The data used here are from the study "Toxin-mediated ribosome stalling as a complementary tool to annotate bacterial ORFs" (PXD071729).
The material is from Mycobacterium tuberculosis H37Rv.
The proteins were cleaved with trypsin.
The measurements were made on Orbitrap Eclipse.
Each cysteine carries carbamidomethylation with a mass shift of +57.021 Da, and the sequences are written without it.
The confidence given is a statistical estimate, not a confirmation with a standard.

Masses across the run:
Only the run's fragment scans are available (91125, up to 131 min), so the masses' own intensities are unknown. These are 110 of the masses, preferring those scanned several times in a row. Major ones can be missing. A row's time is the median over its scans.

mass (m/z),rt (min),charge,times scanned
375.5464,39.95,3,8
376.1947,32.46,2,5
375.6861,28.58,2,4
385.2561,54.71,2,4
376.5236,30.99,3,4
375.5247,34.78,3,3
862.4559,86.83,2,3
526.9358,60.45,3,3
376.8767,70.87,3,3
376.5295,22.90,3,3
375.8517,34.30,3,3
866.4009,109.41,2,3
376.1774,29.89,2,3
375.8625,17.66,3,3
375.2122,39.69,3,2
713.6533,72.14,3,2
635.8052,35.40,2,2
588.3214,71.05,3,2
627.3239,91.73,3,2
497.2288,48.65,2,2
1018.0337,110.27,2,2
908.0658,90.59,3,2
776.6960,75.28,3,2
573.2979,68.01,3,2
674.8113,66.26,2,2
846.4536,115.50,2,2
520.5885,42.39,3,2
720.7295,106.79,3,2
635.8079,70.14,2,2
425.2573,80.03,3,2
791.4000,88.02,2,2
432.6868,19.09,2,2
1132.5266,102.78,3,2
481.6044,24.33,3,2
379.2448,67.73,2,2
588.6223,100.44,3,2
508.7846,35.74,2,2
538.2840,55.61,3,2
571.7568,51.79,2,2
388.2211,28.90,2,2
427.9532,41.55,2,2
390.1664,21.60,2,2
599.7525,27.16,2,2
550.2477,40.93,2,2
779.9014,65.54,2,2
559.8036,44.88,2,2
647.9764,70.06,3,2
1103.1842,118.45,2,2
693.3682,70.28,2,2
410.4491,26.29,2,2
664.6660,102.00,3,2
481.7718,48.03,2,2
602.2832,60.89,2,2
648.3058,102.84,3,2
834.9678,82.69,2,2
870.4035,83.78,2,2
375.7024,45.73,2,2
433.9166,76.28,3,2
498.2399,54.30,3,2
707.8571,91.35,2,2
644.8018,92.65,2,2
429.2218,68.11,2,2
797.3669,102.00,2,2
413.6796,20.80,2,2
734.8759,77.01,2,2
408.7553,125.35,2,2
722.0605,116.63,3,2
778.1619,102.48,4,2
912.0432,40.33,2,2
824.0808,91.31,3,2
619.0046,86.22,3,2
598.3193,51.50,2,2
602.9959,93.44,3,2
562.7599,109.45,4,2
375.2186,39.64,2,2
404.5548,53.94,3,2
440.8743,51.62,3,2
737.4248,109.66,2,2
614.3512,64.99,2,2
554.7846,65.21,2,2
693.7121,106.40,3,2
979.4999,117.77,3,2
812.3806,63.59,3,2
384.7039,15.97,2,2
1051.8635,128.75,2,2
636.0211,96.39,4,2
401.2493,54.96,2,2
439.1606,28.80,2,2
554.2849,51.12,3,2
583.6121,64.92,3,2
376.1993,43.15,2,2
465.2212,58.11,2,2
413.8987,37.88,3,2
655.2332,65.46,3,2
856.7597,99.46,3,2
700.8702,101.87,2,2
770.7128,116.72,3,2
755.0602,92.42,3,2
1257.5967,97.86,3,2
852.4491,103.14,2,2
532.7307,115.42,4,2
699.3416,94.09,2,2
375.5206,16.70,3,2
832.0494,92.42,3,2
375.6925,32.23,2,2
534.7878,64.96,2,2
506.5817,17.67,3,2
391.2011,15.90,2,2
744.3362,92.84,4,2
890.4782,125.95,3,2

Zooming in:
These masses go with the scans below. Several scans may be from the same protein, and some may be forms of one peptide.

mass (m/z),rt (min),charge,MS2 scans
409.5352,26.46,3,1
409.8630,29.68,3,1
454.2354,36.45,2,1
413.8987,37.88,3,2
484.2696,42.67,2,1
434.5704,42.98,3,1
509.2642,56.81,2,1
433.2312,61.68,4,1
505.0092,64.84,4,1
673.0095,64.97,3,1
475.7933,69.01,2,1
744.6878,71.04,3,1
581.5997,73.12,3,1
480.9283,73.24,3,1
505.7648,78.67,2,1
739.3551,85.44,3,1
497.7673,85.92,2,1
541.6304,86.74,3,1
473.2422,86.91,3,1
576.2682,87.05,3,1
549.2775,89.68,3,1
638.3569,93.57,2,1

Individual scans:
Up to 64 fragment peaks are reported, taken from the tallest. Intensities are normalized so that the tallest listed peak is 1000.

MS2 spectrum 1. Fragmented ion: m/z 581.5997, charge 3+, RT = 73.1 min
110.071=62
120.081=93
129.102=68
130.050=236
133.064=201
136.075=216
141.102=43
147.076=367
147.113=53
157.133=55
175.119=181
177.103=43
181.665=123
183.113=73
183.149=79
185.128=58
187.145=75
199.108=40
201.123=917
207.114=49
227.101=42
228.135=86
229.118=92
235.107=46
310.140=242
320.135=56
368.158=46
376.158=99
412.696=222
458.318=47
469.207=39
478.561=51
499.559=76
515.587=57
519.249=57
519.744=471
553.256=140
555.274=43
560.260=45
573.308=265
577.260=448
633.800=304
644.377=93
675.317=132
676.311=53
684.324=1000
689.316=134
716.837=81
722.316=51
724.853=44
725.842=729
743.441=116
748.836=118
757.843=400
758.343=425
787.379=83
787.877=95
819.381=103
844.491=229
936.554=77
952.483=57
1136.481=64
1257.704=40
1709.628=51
Peak identities: y1 +R = 175.119 | y4 +CFA = 553.256 | y6(2+) +RD = 412.696 | y8(2+) +VD = 519.744 | y9(2+) +D = 577.260 | y10(2+) +L = 633.800 | y11(2+) +T = 684.324 | y12(2+) +M(+15.99) = 757.843 | b2 +DL = 229.118 | b3 +M(+15.99) = 376.158 | y9-17 = 1136.481 | y11-18(2+) = 675.317 | y12-64(2+) = 725.842 | y12-18(2+) = 748.836 | a2 = 201.123 | imm(F) = 120.081 | y12(2+)+i = 758.343
Top hit: DLM(+15.99)TLDVDRDCFAR (confident)
Protein: Indole-3-glycerol phosphate synthase (trpC, P9WFX7)

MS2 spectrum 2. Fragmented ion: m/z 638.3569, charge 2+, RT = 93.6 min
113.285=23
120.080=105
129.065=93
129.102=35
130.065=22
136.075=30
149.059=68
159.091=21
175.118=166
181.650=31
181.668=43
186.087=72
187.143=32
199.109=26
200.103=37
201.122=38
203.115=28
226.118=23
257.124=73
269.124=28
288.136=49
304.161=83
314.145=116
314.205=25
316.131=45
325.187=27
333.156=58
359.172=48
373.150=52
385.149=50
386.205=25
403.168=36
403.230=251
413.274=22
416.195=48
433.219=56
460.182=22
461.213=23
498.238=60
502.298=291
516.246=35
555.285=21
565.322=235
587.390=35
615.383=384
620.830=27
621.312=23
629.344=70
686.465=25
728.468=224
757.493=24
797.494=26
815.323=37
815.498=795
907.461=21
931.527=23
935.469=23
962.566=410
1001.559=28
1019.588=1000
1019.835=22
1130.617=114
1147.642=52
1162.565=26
Peak identities: y1 +R = 175.118 | y2 +E = 304.161 | y3 +V = 403.230 | y4 +V = 502.298 | y5 +L = 615.383 | y6 +L = 728.468 | y7 +S = 815.498 | y8 +F = 962.566 | y9 +G = 1019.588 | y10 +Q = 1147.642 | b2 +GA = 129.065 | b3 +Q = 257.124 | b4 +G = 314.145 | b5 +F = 461.213 | y3-17 = 386.205 | y7-18 = 797.494 | y10-17 = 1130.617 | y10-18(2+) = 565.322 | a5 = 433.219 | parent-18(2+) = 629.344 | int(QG) = 186.087 | int(AQ) = 200.103 | int(SL) = 201.122 | int(SLL) = 314.205 | int(QGF) = 333.156 | int(SLLV) = 413.274 | imm(F) = 120.080
Top hit: GAQGFSLLVVER (confident)
Protein: Probable acyl-CoA dehydrogenase FadE20 (fadE20, O33229)

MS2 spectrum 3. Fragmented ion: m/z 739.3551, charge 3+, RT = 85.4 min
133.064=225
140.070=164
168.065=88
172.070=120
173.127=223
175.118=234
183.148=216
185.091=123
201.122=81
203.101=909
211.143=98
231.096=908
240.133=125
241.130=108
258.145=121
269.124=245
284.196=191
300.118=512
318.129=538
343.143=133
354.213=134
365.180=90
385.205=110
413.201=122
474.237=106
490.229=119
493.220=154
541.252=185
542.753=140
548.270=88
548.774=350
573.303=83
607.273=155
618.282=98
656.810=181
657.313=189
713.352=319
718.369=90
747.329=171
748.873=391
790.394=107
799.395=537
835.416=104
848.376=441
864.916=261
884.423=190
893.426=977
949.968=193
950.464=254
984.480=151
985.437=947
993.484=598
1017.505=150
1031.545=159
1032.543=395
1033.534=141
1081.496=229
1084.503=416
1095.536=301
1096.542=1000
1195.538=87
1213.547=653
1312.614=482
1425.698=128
Peak identities: y1 +R = 175.118 | y4 +EAD = 490.229 | y5 +Q = 618.282 | y6 +E = 747.329 | y7 +T = 848.376 | y8 +H = 985.437 | y8(2+) = 493.220 | y9 +V = 1084.503 | y9(2+) = 542.753 | y10 +E = 1213.547 | y10(2+) = 607.273 | y11 +V = 1312.614 | y11(2+) = 656.810 | y12 +L = 1425.698 | y12(2+) = 713.352 | y13(2+) +A = 748.873 | y14(2+) +T = 799.395 | y15(2+) +M = 864.916 | y16(2+) +G = 893.426 | y17(2+) +L = 949.968 | y18(2+) +S = 993.484 | b2 +TE = 231.096 | b3 +S = 318.129 | y10-18 = 1195.538 | y14-18(2+) = 790.394 | y16-18(2+) = 884.423 | y18-18(2+) = 984.480 | b3-18 = 300.118 | b4-18 = 413.201 | a2 = 203.101 | int(SL-28) = 173.127 | int(SL) = 201.122 | int(SLG-18) = 240.133 | int(SLG) = 258.145 | int(ALV) = 284.196 | y11(2+)+i = 657.313 | y17(2+)+i = 950.464
Top hit: TESLGMTALVEVHTEQEADR (confident)
Protein: Indole-3-glycerol phosphate synthase (trpC, P9WFX7)

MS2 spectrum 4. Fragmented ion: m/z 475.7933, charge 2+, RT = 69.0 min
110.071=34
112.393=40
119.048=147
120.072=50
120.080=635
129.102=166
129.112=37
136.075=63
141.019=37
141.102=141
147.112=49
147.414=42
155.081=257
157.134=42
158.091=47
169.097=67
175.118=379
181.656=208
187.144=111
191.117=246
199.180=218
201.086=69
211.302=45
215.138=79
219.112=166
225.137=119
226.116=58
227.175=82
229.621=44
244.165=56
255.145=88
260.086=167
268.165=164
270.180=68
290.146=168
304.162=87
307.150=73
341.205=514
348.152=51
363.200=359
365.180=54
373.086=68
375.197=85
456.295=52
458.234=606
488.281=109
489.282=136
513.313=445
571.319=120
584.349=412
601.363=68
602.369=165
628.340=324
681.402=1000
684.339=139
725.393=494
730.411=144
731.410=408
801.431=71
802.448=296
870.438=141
Peak identities: y1 +R = 175.118 | y4 +ALP = 456.295 | y5 +G = 513.313 | y6 +A = 584.349 | y7 +P = 681.402 | y7(2+) = 341.205 | b3 +GVI = 270.180 | y1-17 = 158.091 | y2-17 = 255.145 | a2 = 129.102 | int(PAG) = 226.116 | imm(R) = 129.112
Top hit: GVIPAGALPR (confident)
Protein: Uncharacterized HTH-type transcriptional regulator Rv0023 (Rv0023, P9WMI3)
Probably mixed in: FAELLAER, 2+, precursor 474.76. Ions: b2 = 219.112 | y2 = 304.162 | b3 = 348.152 | y3 = 375.197 | y4 = 488.281 | y5 = 601.363 | y6 = 730.411

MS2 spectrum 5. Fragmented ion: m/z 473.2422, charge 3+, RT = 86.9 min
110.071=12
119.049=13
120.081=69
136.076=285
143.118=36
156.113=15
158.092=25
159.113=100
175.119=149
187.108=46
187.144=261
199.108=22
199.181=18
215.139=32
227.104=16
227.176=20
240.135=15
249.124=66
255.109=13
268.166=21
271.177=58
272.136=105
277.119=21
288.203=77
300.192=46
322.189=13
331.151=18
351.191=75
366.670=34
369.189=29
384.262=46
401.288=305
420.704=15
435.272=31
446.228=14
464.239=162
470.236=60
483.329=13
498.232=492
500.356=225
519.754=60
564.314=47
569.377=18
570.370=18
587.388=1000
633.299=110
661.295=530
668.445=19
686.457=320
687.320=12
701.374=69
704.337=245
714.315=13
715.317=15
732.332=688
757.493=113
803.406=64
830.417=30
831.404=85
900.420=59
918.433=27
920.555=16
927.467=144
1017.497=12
Peak identities: y1 +R = 175.119 | y2 +F = 322.189 | y3 +L = 435.272 | y4 +E = 564.314 | y5 +H = 701.374 | y5(2+) = 351.191 | y6 +E = 830.417 | y7 +P = 927.467 | y7(2+) = 464.239 | b2 +TL = 215.139 | y1-17 = 158.092 | y8-18(2+) = 519.754 | a2 = 187.144 | imm(H) = 110.071 | imm(F) = 120.081
Top hit: TLFEPEHELFR (confident)
Protein: Probable acyl-CoA dehydrogenase FadE20 (fadE20, O33229)

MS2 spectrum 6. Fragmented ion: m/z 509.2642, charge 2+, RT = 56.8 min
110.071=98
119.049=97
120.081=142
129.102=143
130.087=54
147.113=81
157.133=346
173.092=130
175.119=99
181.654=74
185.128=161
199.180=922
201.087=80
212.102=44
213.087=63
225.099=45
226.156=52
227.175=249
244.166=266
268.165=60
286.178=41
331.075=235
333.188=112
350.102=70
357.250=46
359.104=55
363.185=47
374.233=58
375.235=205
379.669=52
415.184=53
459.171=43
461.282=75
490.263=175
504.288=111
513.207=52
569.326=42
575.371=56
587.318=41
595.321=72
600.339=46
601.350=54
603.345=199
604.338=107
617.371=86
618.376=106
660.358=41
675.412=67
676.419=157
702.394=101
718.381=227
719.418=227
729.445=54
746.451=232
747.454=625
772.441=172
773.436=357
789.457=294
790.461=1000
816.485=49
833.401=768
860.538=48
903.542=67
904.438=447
Peak identities: y1 +R = 175.119 | y3 +IS = 375.235 | y4 +D = 490.263 | y5 +I = 603.345 | y6 +D = 718.381 | y7 +D = 833.401 | y8 +A = 904.438 | b2 +LA = 185.128 | b4 +DD = 415.184 | a2 = 157.133 | int(DDID) = 459.171
Top hit: LADDIDISR (confident)
Protein: Bifunctional enzyme CysN/CysC (cysNC, P9WNM5)

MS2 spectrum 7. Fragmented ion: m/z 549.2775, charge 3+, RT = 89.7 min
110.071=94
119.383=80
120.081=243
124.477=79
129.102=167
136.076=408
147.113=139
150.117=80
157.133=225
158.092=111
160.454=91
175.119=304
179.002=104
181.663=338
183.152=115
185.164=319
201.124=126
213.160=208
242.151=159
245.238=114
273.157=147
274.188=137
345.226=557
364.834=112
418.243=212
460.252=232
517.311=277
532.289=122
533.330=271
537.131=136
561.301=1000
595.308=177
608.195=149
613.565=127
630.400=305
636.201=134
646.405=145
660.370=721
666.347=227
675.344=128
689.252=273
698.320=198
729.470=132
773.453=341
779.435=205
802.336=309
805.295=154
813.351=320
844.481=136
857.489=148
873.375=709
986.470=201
Peak identities: y1 +R = 175.119 | y3 +GL = 345.226 | y4 +D = 460.252 | y5 +T = 561.301 | y6 +V = 660.370 | y7 +L = 773.453 | b6 = 689.252 | b7 +L = 802.336 | b8 +A = 873.375 | y1-17 = 158.092 | int(LV-28) = 185.164 | int(VT) = 201.124 | int(LV) = 213.160 | imm(H) = 110.071 | imm(Y) = 136.076
Top hit: GHDYTDLALVTDGLR (confident)
Protein: Bifunctional enzyme CysN/CysC (cysNC, P9WNM5)

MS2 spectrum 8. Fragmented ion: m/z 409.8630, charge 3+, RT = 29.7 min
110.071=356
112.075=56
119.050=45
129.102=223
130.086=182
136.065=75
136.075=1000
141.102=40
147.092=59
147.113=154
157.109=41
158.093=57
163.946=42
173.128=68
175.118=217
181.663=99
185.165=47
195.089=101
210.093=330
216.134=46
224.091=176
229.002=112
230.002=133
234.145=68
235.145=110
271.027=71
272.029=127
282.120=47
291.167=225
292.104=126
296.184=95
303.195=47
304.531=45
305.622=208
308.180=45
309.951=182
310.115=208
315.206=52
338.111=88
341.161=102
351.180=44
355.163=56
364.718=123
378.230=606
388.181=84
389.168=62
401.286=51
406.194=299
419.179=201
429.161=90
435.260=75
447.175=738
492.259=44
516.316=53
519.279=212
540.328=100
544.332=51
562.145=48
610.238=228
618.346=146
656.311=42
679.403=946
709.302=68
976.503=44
Peak identities: y1 +K = 147.113 | y2 +S = 234.145 | y3 +G = 291.167 | y4 +N(+0.98) = 406.194 | y5 +L = 519.279 | y6 +V = 618.346 | b2 +HG = 195.089 | b3 +D = 310.115 | b4 +H = 447.175 | b4(2+) = 224.091 | b5 +Y = 610.238 | b5(2+) = 305.622 | b6 +V = 709.302 | y1-18 = 129.102 | y1-17 = 130.086 | y2-18 = 216.134 | y4-18 = 388.181 | y4-17 = 389.168 | b3-18 = 292.104 | b4-18 = 429.161 | a3 = 282.120 | a4 = 419.179 | imm(H) = 110.071 | imm(Y) = 136.075
Top hit: HGDHYVLN(+0.98)GSK (confident)
Protein: Probable acyl-CoA dehydrogenase FadE20 (fadE20, O33229)

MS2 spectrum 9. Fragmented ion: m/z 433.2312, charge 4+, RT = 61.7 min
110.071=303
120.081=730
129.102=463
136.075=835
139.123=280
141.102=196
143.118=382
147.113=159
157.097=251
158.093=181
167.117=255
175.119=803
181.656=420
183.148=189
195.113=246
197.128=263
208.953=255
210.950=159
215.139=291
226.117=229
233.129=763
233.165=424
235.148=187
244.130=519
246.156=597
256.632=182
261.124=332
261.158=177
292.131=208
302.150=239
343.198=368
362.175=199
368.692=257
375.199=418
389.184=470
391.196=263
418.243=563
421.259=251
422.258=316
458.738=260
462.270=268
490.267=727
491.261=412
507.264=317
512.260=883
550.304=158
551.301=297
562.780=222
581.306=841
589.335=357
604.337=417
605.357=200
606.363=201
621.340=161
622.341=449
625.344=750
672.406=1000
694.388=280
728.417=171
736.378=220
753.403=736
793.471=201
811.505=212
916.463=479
Peak identities: y1 +R = 175.119 | y2 +A = 246.156 | y3 +E = 375.199 | y4 +H = 512.260 | y4(2+) = 256.632 | y5 +I = 625.344 | y6 +Q = 753.403 | y7 +Y = 916.463 | y7(2+) = 458.738 | y8(2+) +P = 507.264 | b2 +KD = 244.130 | b3 +F = 391.196 | b4 +V = 490.267 | b5 +V = 589.335 | y1-17 = 158.093 | y6-17 = 736.378 | y6-17(2+) = 368.692 | y9-17(2+) = 562.780 | b2-18 = 226.117 | a4 = 462.270 | int(PY-28) = 233.129 | int(PY) = 261.124 | int(YQ) = 292.131 | int(QPY) = 389.184 | imm(H) = 110.071 | imm(F) = 120.081 | imm(Y) = 136.075
Top hit: KDFVVQPYQIHEAR (confident)
Protein: Indole-3-glycerol phosphate synthase (trpC, P9WFX7)

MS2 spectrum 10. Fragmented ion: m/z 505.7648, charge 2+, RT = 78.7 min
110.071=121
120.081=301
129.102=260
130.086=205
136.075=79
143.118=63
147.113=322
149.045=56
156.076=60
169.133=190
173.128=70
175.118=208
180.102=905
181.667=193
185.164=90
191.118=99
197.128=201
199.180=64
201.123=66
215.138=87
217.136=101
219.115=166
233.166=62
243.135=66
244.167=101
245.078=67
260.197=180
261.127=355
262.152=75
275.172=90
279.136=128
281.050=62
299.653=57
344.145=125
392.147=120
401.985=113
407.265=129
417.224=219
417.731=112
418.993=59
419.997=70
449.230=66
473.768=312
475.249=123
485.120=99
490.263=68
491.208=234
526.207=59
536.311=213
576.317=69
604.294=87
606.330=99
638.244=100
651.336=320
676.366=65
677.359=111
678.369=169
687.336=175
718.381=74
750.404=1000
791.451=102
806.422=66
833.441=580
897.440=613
Peak identities: y1 +K = 147.113 | y2 +I = 260.197 | y3 +F = 407.265 | y4 +E = 536.311 | y5 +D = 651.336 | y6 +V = 750.404 | y7 +M(+15.99) = 897.440 | b2 +IM(+15.99) = 261.127 | y1-18 = 129.102 | y1-17 = 130.086 | y7-64 = 833.441 | b2-64 = 197.128 | b6-64 = 687.336 | parent-64(2+) = 473.768 | int(VDE) = 344.145 | int(DEF) = 392.147 | imm(F) = 120.081
Top hit: IM(+15.99)VDEFIK (confident)
Protein: Probable acyl-CoA dehydrogenase FadE20 (fadE20, O33229)

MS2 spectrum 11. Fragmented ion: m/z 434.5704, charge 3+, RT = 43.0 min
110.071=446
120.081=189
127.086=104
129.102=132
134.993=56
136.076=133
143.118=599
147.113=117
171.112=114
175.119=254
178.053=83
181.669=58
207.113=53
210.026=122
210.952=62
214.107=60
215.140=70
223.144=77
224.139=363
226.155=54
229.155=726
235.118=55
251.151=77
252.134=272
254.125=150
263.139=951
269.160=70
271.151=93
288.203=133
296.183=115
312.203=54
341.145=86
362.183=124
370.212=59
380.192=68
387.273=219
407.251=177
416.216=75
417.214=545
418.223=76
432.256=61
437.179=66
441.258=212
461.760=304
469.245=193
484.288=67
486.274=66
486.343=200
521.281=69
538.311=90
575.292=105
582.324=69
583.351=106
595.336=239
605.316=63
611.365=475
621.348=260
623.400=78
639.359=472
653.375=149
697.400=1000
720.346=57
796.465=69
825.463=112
Peak identities: y1 +R = 175.119 | y2 +I = 288.203 | y3 +V = 387.273 | y4 +V = 486.343 | y5 +H = 623.400 | y5(2+) = 312.203 | y7 +SD = 825.463 | y8(2+) +P = 461.760 | b3 +ELH = 380.192 | y9-18(2+) = 521.281 | b3-18 = 362.183 | a2 = 215.140 | imm(H) = 110.071
Top hit: ELHPSDHVVIR (confident)
Protein: Ribonuclease P protein component (rnpA, P9WGZ3)

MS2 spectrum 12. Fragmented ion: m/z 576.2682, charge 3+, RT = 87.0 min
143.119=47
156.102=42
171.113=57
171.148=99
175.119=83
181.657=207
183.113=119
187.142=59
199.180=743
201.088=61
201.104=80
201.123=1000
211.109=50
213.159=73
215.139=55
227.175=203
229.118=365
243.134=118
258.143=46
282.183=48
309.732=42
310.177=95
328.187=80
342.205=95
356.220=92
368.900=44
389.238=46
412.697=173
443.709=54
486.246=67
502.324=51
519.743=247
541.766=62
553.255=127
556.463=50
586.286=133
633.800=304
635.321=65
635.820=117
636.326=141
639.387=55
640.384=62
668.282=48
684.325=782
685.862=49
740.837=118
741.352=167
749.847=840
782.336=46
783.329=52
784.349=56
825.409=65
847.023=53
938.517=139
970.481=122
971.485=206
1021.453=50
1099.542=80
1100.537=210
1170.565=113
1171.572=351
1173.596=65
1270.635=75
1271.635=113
Against scan 1, the neutral mass is about 15.99 Da lighter. Recurring here: that scan's b2, y1, y4, y6(2+), y8(2+), y10(2+) and y11(2+). Moved by the same mass, divided by the ion's charge: scan 1's y12(2+) to 749.847.
Peak identities: y1 +R = 175.119 | y4 +CFA = 553.255 | y5 +D = 668.282 | y6(2+) +R = 412.697 | y8(2+) +VD = 519.743 | y10(2+) +LD = 633.800 | y11(2+) +T = 684.325 | y12(2+) +M = 749.847 | b2 +DL = 229.118 | y8-17 = 1021.453 | y12-18(2+) = 740.837 | b2-18 = 211.109 | a2 = 201.123 | int(TL-28) = 187.142 | int(TL) = 215.139 | int(LDV) = 328.187
Top hit: DLMTLDVDRDCFAR (confident)
Protein: Indole-3-glycerol phosphate synthase (trpC, P9WFX7)
Probably mixed in: LLEVVAESDEHLLEK, 3+, precursor 575.31. Ions: b2 = 227.175 | b3 = 356.220 | y3 = 389.238 | y4 = 502.324 | y5 = 639.387 | y8 = 970.481 | y10 = 1170.565

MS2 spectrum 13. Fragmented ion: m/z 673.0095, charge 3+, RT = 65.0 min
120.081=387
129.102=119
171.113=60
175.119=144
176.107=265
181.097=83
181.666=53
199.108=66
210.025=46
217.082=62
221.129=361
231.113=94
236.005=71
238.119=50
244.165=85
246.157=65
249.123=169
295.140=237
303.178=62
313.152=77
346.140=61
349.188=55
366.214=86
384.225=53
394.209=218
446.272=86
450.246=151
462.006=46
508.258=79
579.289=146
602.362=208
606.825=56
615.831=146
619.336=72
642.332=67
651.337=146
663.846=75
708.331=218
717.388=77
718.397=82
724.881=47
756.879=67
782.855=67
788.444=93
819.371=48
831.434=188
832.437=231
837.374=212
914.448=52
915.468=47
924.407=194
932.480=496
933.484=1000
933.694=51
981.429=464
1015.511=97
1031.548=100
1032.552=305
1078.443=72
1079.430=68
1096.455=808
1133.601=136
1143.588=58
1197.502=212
Peak identities: y2 +PK = 244.165 | y6 = 788.444 | b9 = 914.448 | y1-18 = 129.102 | y10-17 = 1143.588 | imm(F) = 120.081
Top hit: AGEITHFTGIDSPYQRPK (tentative)
Protein: Bifunctional enzyme CysN/CysC (cysNC, P9WNM5), if the peptide is right

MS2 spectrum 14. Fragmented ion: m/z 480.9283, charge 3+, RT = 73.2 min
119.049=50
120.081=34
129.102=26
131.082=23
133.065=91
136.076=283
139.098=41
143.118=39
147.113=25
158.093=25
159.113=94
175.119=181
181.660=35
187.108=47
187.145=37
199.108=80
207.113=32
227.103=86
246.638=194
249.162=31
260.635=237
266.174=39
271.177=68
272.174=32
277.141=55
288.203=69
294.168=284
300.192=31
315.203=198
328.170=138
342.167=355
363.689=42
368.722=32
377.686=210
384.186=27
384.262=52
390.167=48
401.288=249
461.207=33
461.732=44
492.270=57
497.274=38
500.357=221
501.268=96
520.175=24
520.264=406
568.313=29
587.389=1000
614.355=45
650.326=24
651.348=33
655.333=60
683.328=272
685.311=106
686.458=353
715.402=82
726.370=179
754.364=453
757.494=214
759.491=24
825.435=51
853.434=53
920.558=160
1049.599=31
Peak identities: y1 +K = 147.113 | y3 +PA = 315.203 | y5 +AD = 501.268 | y6 +I = 614.355 | y7 +T = 715.402 | b8 = 655.333 | b9 +A = 726.370 | y1-18 = 129.102 | a2 = 131.082
Top hit: ASPSAGALATIADPAK (fairly confident)
Protein: Indole-3-glycerol phosphate synthase (trpC, P9WFX7)
Probably mixed in: RHPEYAVSVLLR, 3+, precursor 480.61. Ions: y1 = 175.119 | y2 = 288.203 | b2 = 294.168 | y3 = 401.288 | y4 = 500.357 | b4 = 520.264 | y5 = 587.389 | b5 = 683.328 | y6 = 686.458 | b6 = 754.364 | y7 = 757.494 | b7 = 853.434 | y8 = 920.558 | y9 = 1049.599

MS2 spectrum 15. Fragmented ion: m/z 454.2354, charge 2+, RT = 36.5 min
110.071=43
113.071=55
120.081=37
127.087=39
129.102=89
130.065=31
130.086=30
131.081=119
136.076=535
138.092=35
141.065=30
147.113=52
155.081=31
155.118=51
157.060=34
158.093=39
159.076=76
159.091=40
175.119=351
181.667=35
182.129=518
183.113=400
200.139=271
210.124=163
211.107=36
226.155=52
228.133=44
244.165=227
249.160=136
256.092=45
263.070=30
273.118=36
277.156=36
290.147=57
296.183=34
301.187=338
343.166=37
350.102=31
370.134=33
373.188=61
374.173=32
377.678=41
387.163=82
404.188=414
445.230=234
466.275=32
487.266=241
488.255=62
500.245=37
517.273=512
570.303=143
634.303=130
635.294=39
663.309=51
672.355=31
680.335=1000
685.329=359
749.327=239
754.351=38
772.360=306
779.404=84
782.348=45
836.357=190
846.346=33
Peak identities: y1 +R = 175.119 | y2 +D = 290.147 | y3 +N = 404.188 | y4 +L = 517.273 | y5 +Y = 680.335 | y6 +V = 779.404 | b2 +QV = 228.133 | y1-17 = 158.093 | y2-17 = 273.118 | y3-17 = 387.163 | y4-17 = 500.245 | y5-17 = 663.309 | b2-18 = 210.124 | b2-17 = 211.107 | b3-18 = 373.188 | b3-17 = 374.173 | a2 = 200.139 | parent-18(2+) = 445.230 | int(YL-28) = 249.160 | int(YL) = 277.156 | imm(Y) = 136.076
Top hit: QVYLNDR (confident)
Protein: Probable acyl-CoA dehydrogenase FadE20 (fadE20, O33229)
Probably mixed in: ASDM(+15.99)WGPK, 2+, precursor 454.20. Ions: y1 = 147.113 | b2 = 159.076 | y2 = 244.165 | y3 = 301.187 | y4 = 487.266 | y5 = 634.303 | y6 = 749.327 | y7 = 836.357

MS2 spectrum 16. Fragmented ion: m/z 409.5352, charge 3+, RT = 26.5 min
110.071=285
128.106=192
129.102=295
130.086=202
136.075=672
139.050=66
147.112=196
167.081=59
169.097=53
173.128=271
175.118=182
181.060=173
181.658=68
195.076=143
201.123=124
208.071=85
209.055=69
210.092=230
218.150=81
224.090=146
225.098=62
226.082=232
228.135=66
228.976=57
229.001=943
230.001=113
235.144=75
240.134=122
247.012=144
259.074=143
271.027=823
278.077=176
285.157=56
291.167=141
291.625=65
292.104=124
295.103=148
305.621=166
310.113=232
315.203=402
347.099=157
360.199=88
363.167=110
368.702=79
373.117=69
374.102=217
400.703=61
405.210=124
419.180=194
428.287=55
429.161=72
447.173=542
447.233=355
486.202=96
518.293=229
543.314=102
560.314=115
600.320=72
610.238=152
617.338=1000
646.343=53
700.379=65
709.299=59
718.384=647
Against scan 8, the neutral mass is about 0.98 Da lighter. Recurring here: scan 8's b3, b4, b4(2+), b5, b5(2+), b6, y1 and y3. Moved by the same mass: scan 8's y4 to 405.210, y5 to 518.293.
Peak identities: y1 +K = 147.112 | y3 +GS = 291.167 | y4 +N = 405.210 | y5 +L = 518.293 | b3 +HGD = 310.113 | b4 +H = 447.173 | b4(2+) = 224.090 | b5 +Y = 610.238 | b5(2+) = 305.621 | b6 +V = 709.299 | y1-18 = 129.102 | y1-17 = 130.086 | b3-18 = 292.104 | b4-18 = 429.161 | a4 = 419.180 | int(LNG) = 285.157 | imm(H) = 110.071 | imm(Y) = 136.075
Top hit: HGDHYVLNGSK (confident)
Protein: Probable acyl-CoA dehydrogenase FadE20 (fadE20, O33229)
Probably mixed in: VTGLSGQR, 2+, precursor 409.23. Ions: y1 = 175.118 | b2 = 201.123 | y3 = 360.199 | y4 = 447.233 | y5 = 560.314 | y6 = 617.338 | y7 = 718.384

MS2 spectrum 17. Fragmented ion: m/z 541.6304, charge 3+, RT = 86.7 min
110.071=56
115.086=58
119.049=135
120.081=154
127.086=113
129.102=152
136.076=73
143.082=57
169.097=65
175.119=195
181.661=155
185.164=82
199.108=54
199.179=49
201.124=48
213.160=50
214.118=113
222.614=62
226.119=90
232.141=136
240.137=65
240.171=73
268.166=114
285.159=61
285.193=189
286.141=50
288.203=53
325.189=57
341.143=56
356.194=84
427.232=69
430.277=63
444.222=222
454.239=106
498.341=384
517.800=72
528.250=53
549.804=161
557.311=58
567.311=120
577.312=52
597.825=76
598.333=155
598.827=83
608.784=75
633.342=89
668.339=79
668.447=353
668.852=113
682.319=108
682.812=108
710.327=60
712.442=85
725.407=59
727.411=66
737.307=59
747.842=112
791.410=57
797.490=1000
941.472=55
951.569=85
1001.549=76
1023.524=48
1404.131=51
Peak identities: y1 +R = 175.119 | y2 +L = 288.203 | y4 +AA = 430.277 | y5 +M(+15.99) = 577.312 | y7 +DV = 791.410 | y9 +PL = 1001.549 | y10(2+) +P = 549.804 | y11(2+) +P = 598.333 | b2 +AA = 143.082 | b3 +A = 214.118 | b4 +A = 285.159 | b5 +A = 356.194 | b6 +A = 427.232 | y7-64 = 727.411 | a2 = 115.086
Top hit: AAAAAAPPPLDVM(+15.99)AALR selected as M+1 (confident)
Protein: Indole-3-glycerol phosphate synthase (trpC, P9WFX7)

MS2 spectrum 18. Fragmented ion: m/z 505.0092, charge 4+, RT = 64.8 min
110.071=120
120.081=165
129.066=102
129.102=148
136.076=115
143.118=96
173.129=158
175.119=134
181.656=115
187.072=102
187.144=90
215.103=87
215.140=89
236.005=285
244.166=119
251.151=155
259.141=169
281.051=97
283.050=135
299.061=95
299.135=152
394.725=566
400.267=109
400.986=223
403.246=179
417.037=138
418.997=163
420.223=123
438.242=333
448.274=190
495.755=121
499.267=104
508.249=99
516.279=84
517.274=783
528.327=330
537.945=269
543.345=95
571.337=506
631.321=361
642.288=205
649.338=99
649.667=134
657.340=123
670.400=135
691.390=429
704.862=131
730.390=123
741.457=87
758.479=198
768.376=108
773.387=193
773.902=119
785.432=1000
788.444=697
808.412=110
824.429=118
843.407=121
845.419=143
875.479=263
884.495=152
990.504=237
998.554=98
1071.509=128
Peak identities: y2 +PK = 244.166 | y3 +R = 400.267 | y4 +Q = 528.327 | y5 +Y = 691.390 | y6 +P = 788.444 | y6(2+) = 394.725 | y7 +S = 875.479 | y7(2+) = 438.242 | y8 +D = 990.504 | y8(2+) = 495.755 | y12(2+) = 704.862 | y17(3+) = 649.338 | b2 +AG = 129.066 | y1-18 = 129.102 | int(ITHF) = 499.267 | imm(H) = 110.071 | imm(F) = 120.081 | imm(Y) = 136.076 | y17(3+)+i = 649.667
Top hit: AGEITHFTGIDSPYQRPK (confident)
Protein: Bifunctional enzyme CysN/CysC (cysNC, P9WNM5)
Probably mixed in: RVFPAVDVNPSGTR, 3+, precursor 505.61. Ions: y1 = 175.119 | b3 = 403.246 | y4 = 420.223 | y5 = 517.274 | b5 = 571.337 | y6 = 631.321 | y7 = 730.390 | b7 = 785.432 | y8 = 845.419 | b8 = 884.495

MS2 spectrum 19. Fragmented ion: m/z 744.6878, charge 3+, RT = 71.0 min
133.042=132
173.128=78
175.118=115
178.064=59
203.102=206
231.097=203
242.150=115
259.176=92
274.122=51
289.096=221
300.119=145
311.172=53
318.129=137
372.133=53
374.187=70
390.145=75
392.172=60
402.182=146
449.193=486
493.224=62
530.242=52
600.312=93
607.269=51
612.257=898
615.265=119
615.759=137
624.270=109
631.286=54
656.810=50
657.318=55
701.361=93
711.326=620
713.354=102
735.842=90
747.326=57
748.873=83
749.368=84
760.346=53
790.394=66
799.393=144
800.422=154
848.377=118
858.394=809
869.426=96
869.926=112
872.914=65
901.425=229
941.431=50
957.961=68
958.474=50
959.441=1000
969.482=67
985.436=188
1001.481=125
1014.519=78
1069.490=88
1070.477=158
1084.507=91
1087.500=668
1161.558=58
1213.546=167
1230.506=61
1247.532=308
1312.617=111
Relative to scan 3, the neutral mass is about 16.00 Da heavier. Shared peaks include that scan's y9, y10, y10(2+), y11, y11(2+), y12(2+), y13(2+) and y14(2+). Moved by the same mass, divided by the ion's charge: scan 3's y15(2+) to 872.914, y16(2+) to 901.425, y17(2+) to 957.961, y18(2+) to 1001.481.
Peak identities: y1 +R = 175.118 | y6 = 747.326 | y7 +T = 848.377 | y8 +H = 985.436 | y8(2+) = 493.224 | y9 +V = 1084.507 | y10 +E = 1213.546 | y10(2+) = 607.269 | y11 +V = 1312.617 | y11(2+) = 656.810 | y12(2+) +L = 713.354 | y13(2+) +A = 748.873 | y14(2+) +T = 799.393 | y15(2+) +M(+15.99) = 872.914 | y16(2+) +G = 901.425 | y17(2+) +L = 957.961 | y18(2+) +S = 1001.481 | b2 +TE = 231.097 | b3 +S = 318.129 | y14-18(2+) = 790.394 | y16-64(2+) = 869.426 | y18-64(2+) = 969.482 | b3-18 = 300.119 | a2 = 203.102 | y11(2+)+i = 657.318 | y13(2+)+i = 749.368 | y16-64(2+)+i = 869.926
Top hit: TESLGM(+15.99)TALVEVHTEQEADR (confident)
Protein: Indole-3-glycerol phosphate synthase (trpC, P9WFX7)
Probably mixed in: GGVIM(+15.99)DVVTPEQAR, 2+, precursor 744.38. Ions: y5 = 600.312 | y6 = 701.361 | y7 = 800.422 | y9 = 1014.519 | y10 = 1161.558

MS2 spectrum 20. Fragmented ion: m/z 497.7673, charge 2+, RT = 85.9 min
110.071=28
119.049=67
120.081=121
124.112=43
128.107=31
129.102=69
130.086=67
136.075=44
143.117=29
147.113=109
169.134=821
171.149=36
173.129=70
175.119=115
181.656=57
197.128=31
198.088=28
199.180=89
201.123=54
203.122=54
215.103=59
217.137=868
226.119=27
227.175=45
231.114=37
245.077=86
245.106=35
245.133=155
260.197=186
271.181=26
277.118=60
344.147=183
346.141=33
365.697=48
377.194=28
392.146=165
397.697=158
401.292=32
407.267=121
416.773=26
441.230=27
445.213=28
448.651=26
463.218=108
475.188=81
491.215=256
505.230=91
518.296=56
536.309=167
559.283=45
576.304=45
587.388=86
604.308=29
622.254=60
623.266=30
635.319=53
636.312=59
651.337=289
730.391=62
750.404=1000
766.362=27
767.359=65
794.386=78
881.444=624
Against scan 10, this peptide measures about 16.00 Da lighter. Shared peaks include that scan's y1, y2, y3, y4, y5 and y6. Shifted by that mass: scan 10's b2 to 245.133, y7 to 881.444.
Peak identities: y1 +K = 147.113 | y2 +I = 260.197 | y3 +F = 407.267 | y4 +E = 536.309 | y5 +D = 651.337 | y6 +V = 750.404 | y7 +M = 881.444 | y7(2+) = 441.230 | b2 +IM = 245.133 | y1-18 = 129.102 | y1-17 = 130.086 | y4-18 = 518.296 | a2 = 217.137 | int(VD) = 215.103 | int(DE) = 245.077 | int(EF) = 277.118 | int(VDE) = 344.147 | int(MVD) = 346.141 | int(DEF) = 392.146 | int(MVDE) = 475.188 | int(VDEF) = 491.215 | int(DEFI) = 505.230 | imm(F) = 120.081
Top hit: IMVDEFIK (confident)
Protein: Probable acyl-CoA dehydrogenase FadE20 (fadE20, O33229)

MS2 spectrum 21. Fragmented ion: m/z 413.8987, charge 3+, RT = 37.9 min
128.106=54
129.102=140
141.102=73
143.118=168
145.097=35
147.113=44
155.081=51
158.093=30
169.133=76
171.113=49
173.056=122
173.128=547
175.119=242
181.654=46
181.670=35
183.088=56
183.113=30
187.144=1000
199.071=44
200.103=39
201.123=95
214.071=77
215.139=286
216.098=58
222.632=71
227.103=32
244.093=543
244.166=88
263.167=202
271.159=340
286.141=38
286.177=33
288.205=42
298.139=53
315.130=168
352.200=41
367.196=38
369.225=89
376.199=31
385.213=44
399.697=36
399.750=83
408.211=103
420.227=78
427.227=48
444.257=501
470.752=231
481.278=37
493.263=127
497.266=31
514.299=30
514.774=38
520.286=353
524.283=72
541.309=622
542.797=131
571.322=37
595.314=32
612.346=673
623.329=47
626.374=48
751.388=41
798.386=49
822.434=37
Peak identities: y1 +R = 175.119 | y3 +PP = 369.225 | y4(2+) +R = 263.167 | y7(2+) +AQD = 420.227 | y8(2+) +T = 470.752 | y9(2+) +V = 520.286 | b2 +SL = 201.123 | y1-17 = 158.093 | y3-17 = 352.200 | y5-17 = 623.329 | y6-17 = 751.388 | y6-17(2+) = 376.199 | b2-18 = 183.113 | b8-18(2+) = 427.227 | b10-18(2+) = 524.283 | a2 = 173.128 | int(AQD) = 315.130
Top hit: SLVTAQDRPPR (confident)
Protein: Bifunctional enzyme CysN/CysC (cysNC, P9WNM5)
Probably mixed in: TLAPPTAR, 2+, precursor 413.74. Ions: b2 = 215.139 | b3 = 286.177 | y4 = 444.257 | y5 = 541.309 | y6 = 612.346

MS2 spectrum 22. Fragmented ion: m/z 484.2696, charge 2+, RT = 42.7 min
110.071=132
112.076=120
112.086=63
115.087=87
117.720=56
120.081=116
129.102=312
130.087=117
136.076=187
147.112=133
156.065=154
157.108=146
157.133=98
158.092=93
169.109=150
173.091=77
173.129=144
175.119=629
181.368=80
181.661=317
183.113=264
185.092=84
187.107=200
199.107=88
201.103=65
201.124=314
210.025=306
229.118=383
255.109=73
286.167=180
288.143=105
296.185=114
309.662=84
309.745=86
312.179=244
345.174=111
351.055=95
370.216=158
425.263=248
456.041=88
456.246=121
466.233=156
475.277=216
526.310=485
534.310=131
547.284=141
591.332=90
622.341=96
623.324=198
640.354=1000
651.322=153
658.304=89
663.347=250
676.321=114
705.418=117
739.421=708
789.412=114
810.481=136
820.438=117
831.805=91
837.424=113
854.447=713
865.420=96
Peak identities: y1 +R = 175.119 | y2 +H = 312.179 | y3 +L = 425.263 | y4 +T = 526.310 | y5 +N = 640.354 | y6 +V = 739.421 | y6(2+) = 370.216 | y7 +D = 854.447 | b2 +LD = 229.118 | y1-18 = 157.108 | y1-17 = 158.092 | y5-18 = 622.341 | y5-17 = 623.324 | y7-17 = 837.424 | a2 = 201.124 | imm(H) = 110.071 | imm(R-17) = 112.086
Top hit: LDVNTLHR (confident)
Protein: Bifunctional enzyme CysN/CysC (cysNC, P9WNM5)

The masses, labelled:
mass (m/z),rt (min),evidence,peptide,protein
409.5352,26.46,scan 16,HGDHYVLNGSK,fadE20
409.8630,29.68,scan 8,HGDHYVLN(+0.98)GSK,fadE20
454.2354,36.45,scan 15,QVYLNDR,fadE20
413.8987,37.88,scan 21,SLVTAQDRPPR,cysNC
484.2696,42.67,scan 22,LDVNTLHR,cysNC
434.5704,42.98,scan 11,ELHPSDHVVIR,rnpA
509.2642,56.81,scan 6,LADDIDISR,cysNC
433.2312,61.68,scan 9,KDFVVQPYQIHEAR,trpC
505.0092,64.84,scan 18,AGEITHFTGIDSPYQRPK,cysNC
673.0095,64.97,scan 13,AGEITHFTGIDSPYQRPK (uncertain),"cysNC, if the peptide is right"
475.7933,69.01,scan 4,GVIPAGALPR,Rv0023
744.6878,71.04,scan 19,TESLGM(+15.99)TALVEVHTEQEADR,trpC
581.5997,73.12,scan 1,DLM(+15.99)TLDVDRDCFAR,trpC
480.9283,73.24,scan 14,ASPSAGALATIADPAK,trpC
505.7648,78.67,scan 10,IM(+15.99)VDEFIK,fadE20
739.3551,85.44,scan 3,TESLGMTALVEVHTEQEADR,trpC
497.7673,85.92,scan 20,IMVDEFIK,fadE20
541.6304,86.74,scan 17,AAAAAAPPPLDVM(+15.99)AALR selected as M+1,trpC
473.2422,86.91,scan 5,TLFEPEHELFR,fadE20
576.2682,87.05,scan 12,DLMTLDVDRDCFAR,trpC
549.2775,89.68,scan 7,GHDYTDLALVTDGLR,cysNC
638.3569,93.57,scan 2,GAQGFSLLVVER,fadE20

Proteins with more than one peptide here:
- Scans 1, 3, 9, 12, 14, 17 and 19: 5 peptides of Indole-3-glycerol phosphate synthase (trpC, P9WFX7). These scans cover residues 32-48, 61-76, 119-132, 158-177 and 192-205 of its 272 residues.
- Scans 2, 5, 8, 10, 15, 16 and 20: 5 peptides of Probable acyl-CoA dehydrogenase FadE20 (fadE20, O33229). These scans cover residues 10-20, 151-161, 184-195, 304-311 and 334-340 of its 386 residues.
- Scans 6, 7, 18, 21 and 22: 5 peptides of Bifunctional enzyme CysN/CysC (cysNC, P9WNM5). These scans cover residues 47-61, 290-298, 354-361, 432-442 and 570-587 of its 614 residues. Scan 13 may belong here too.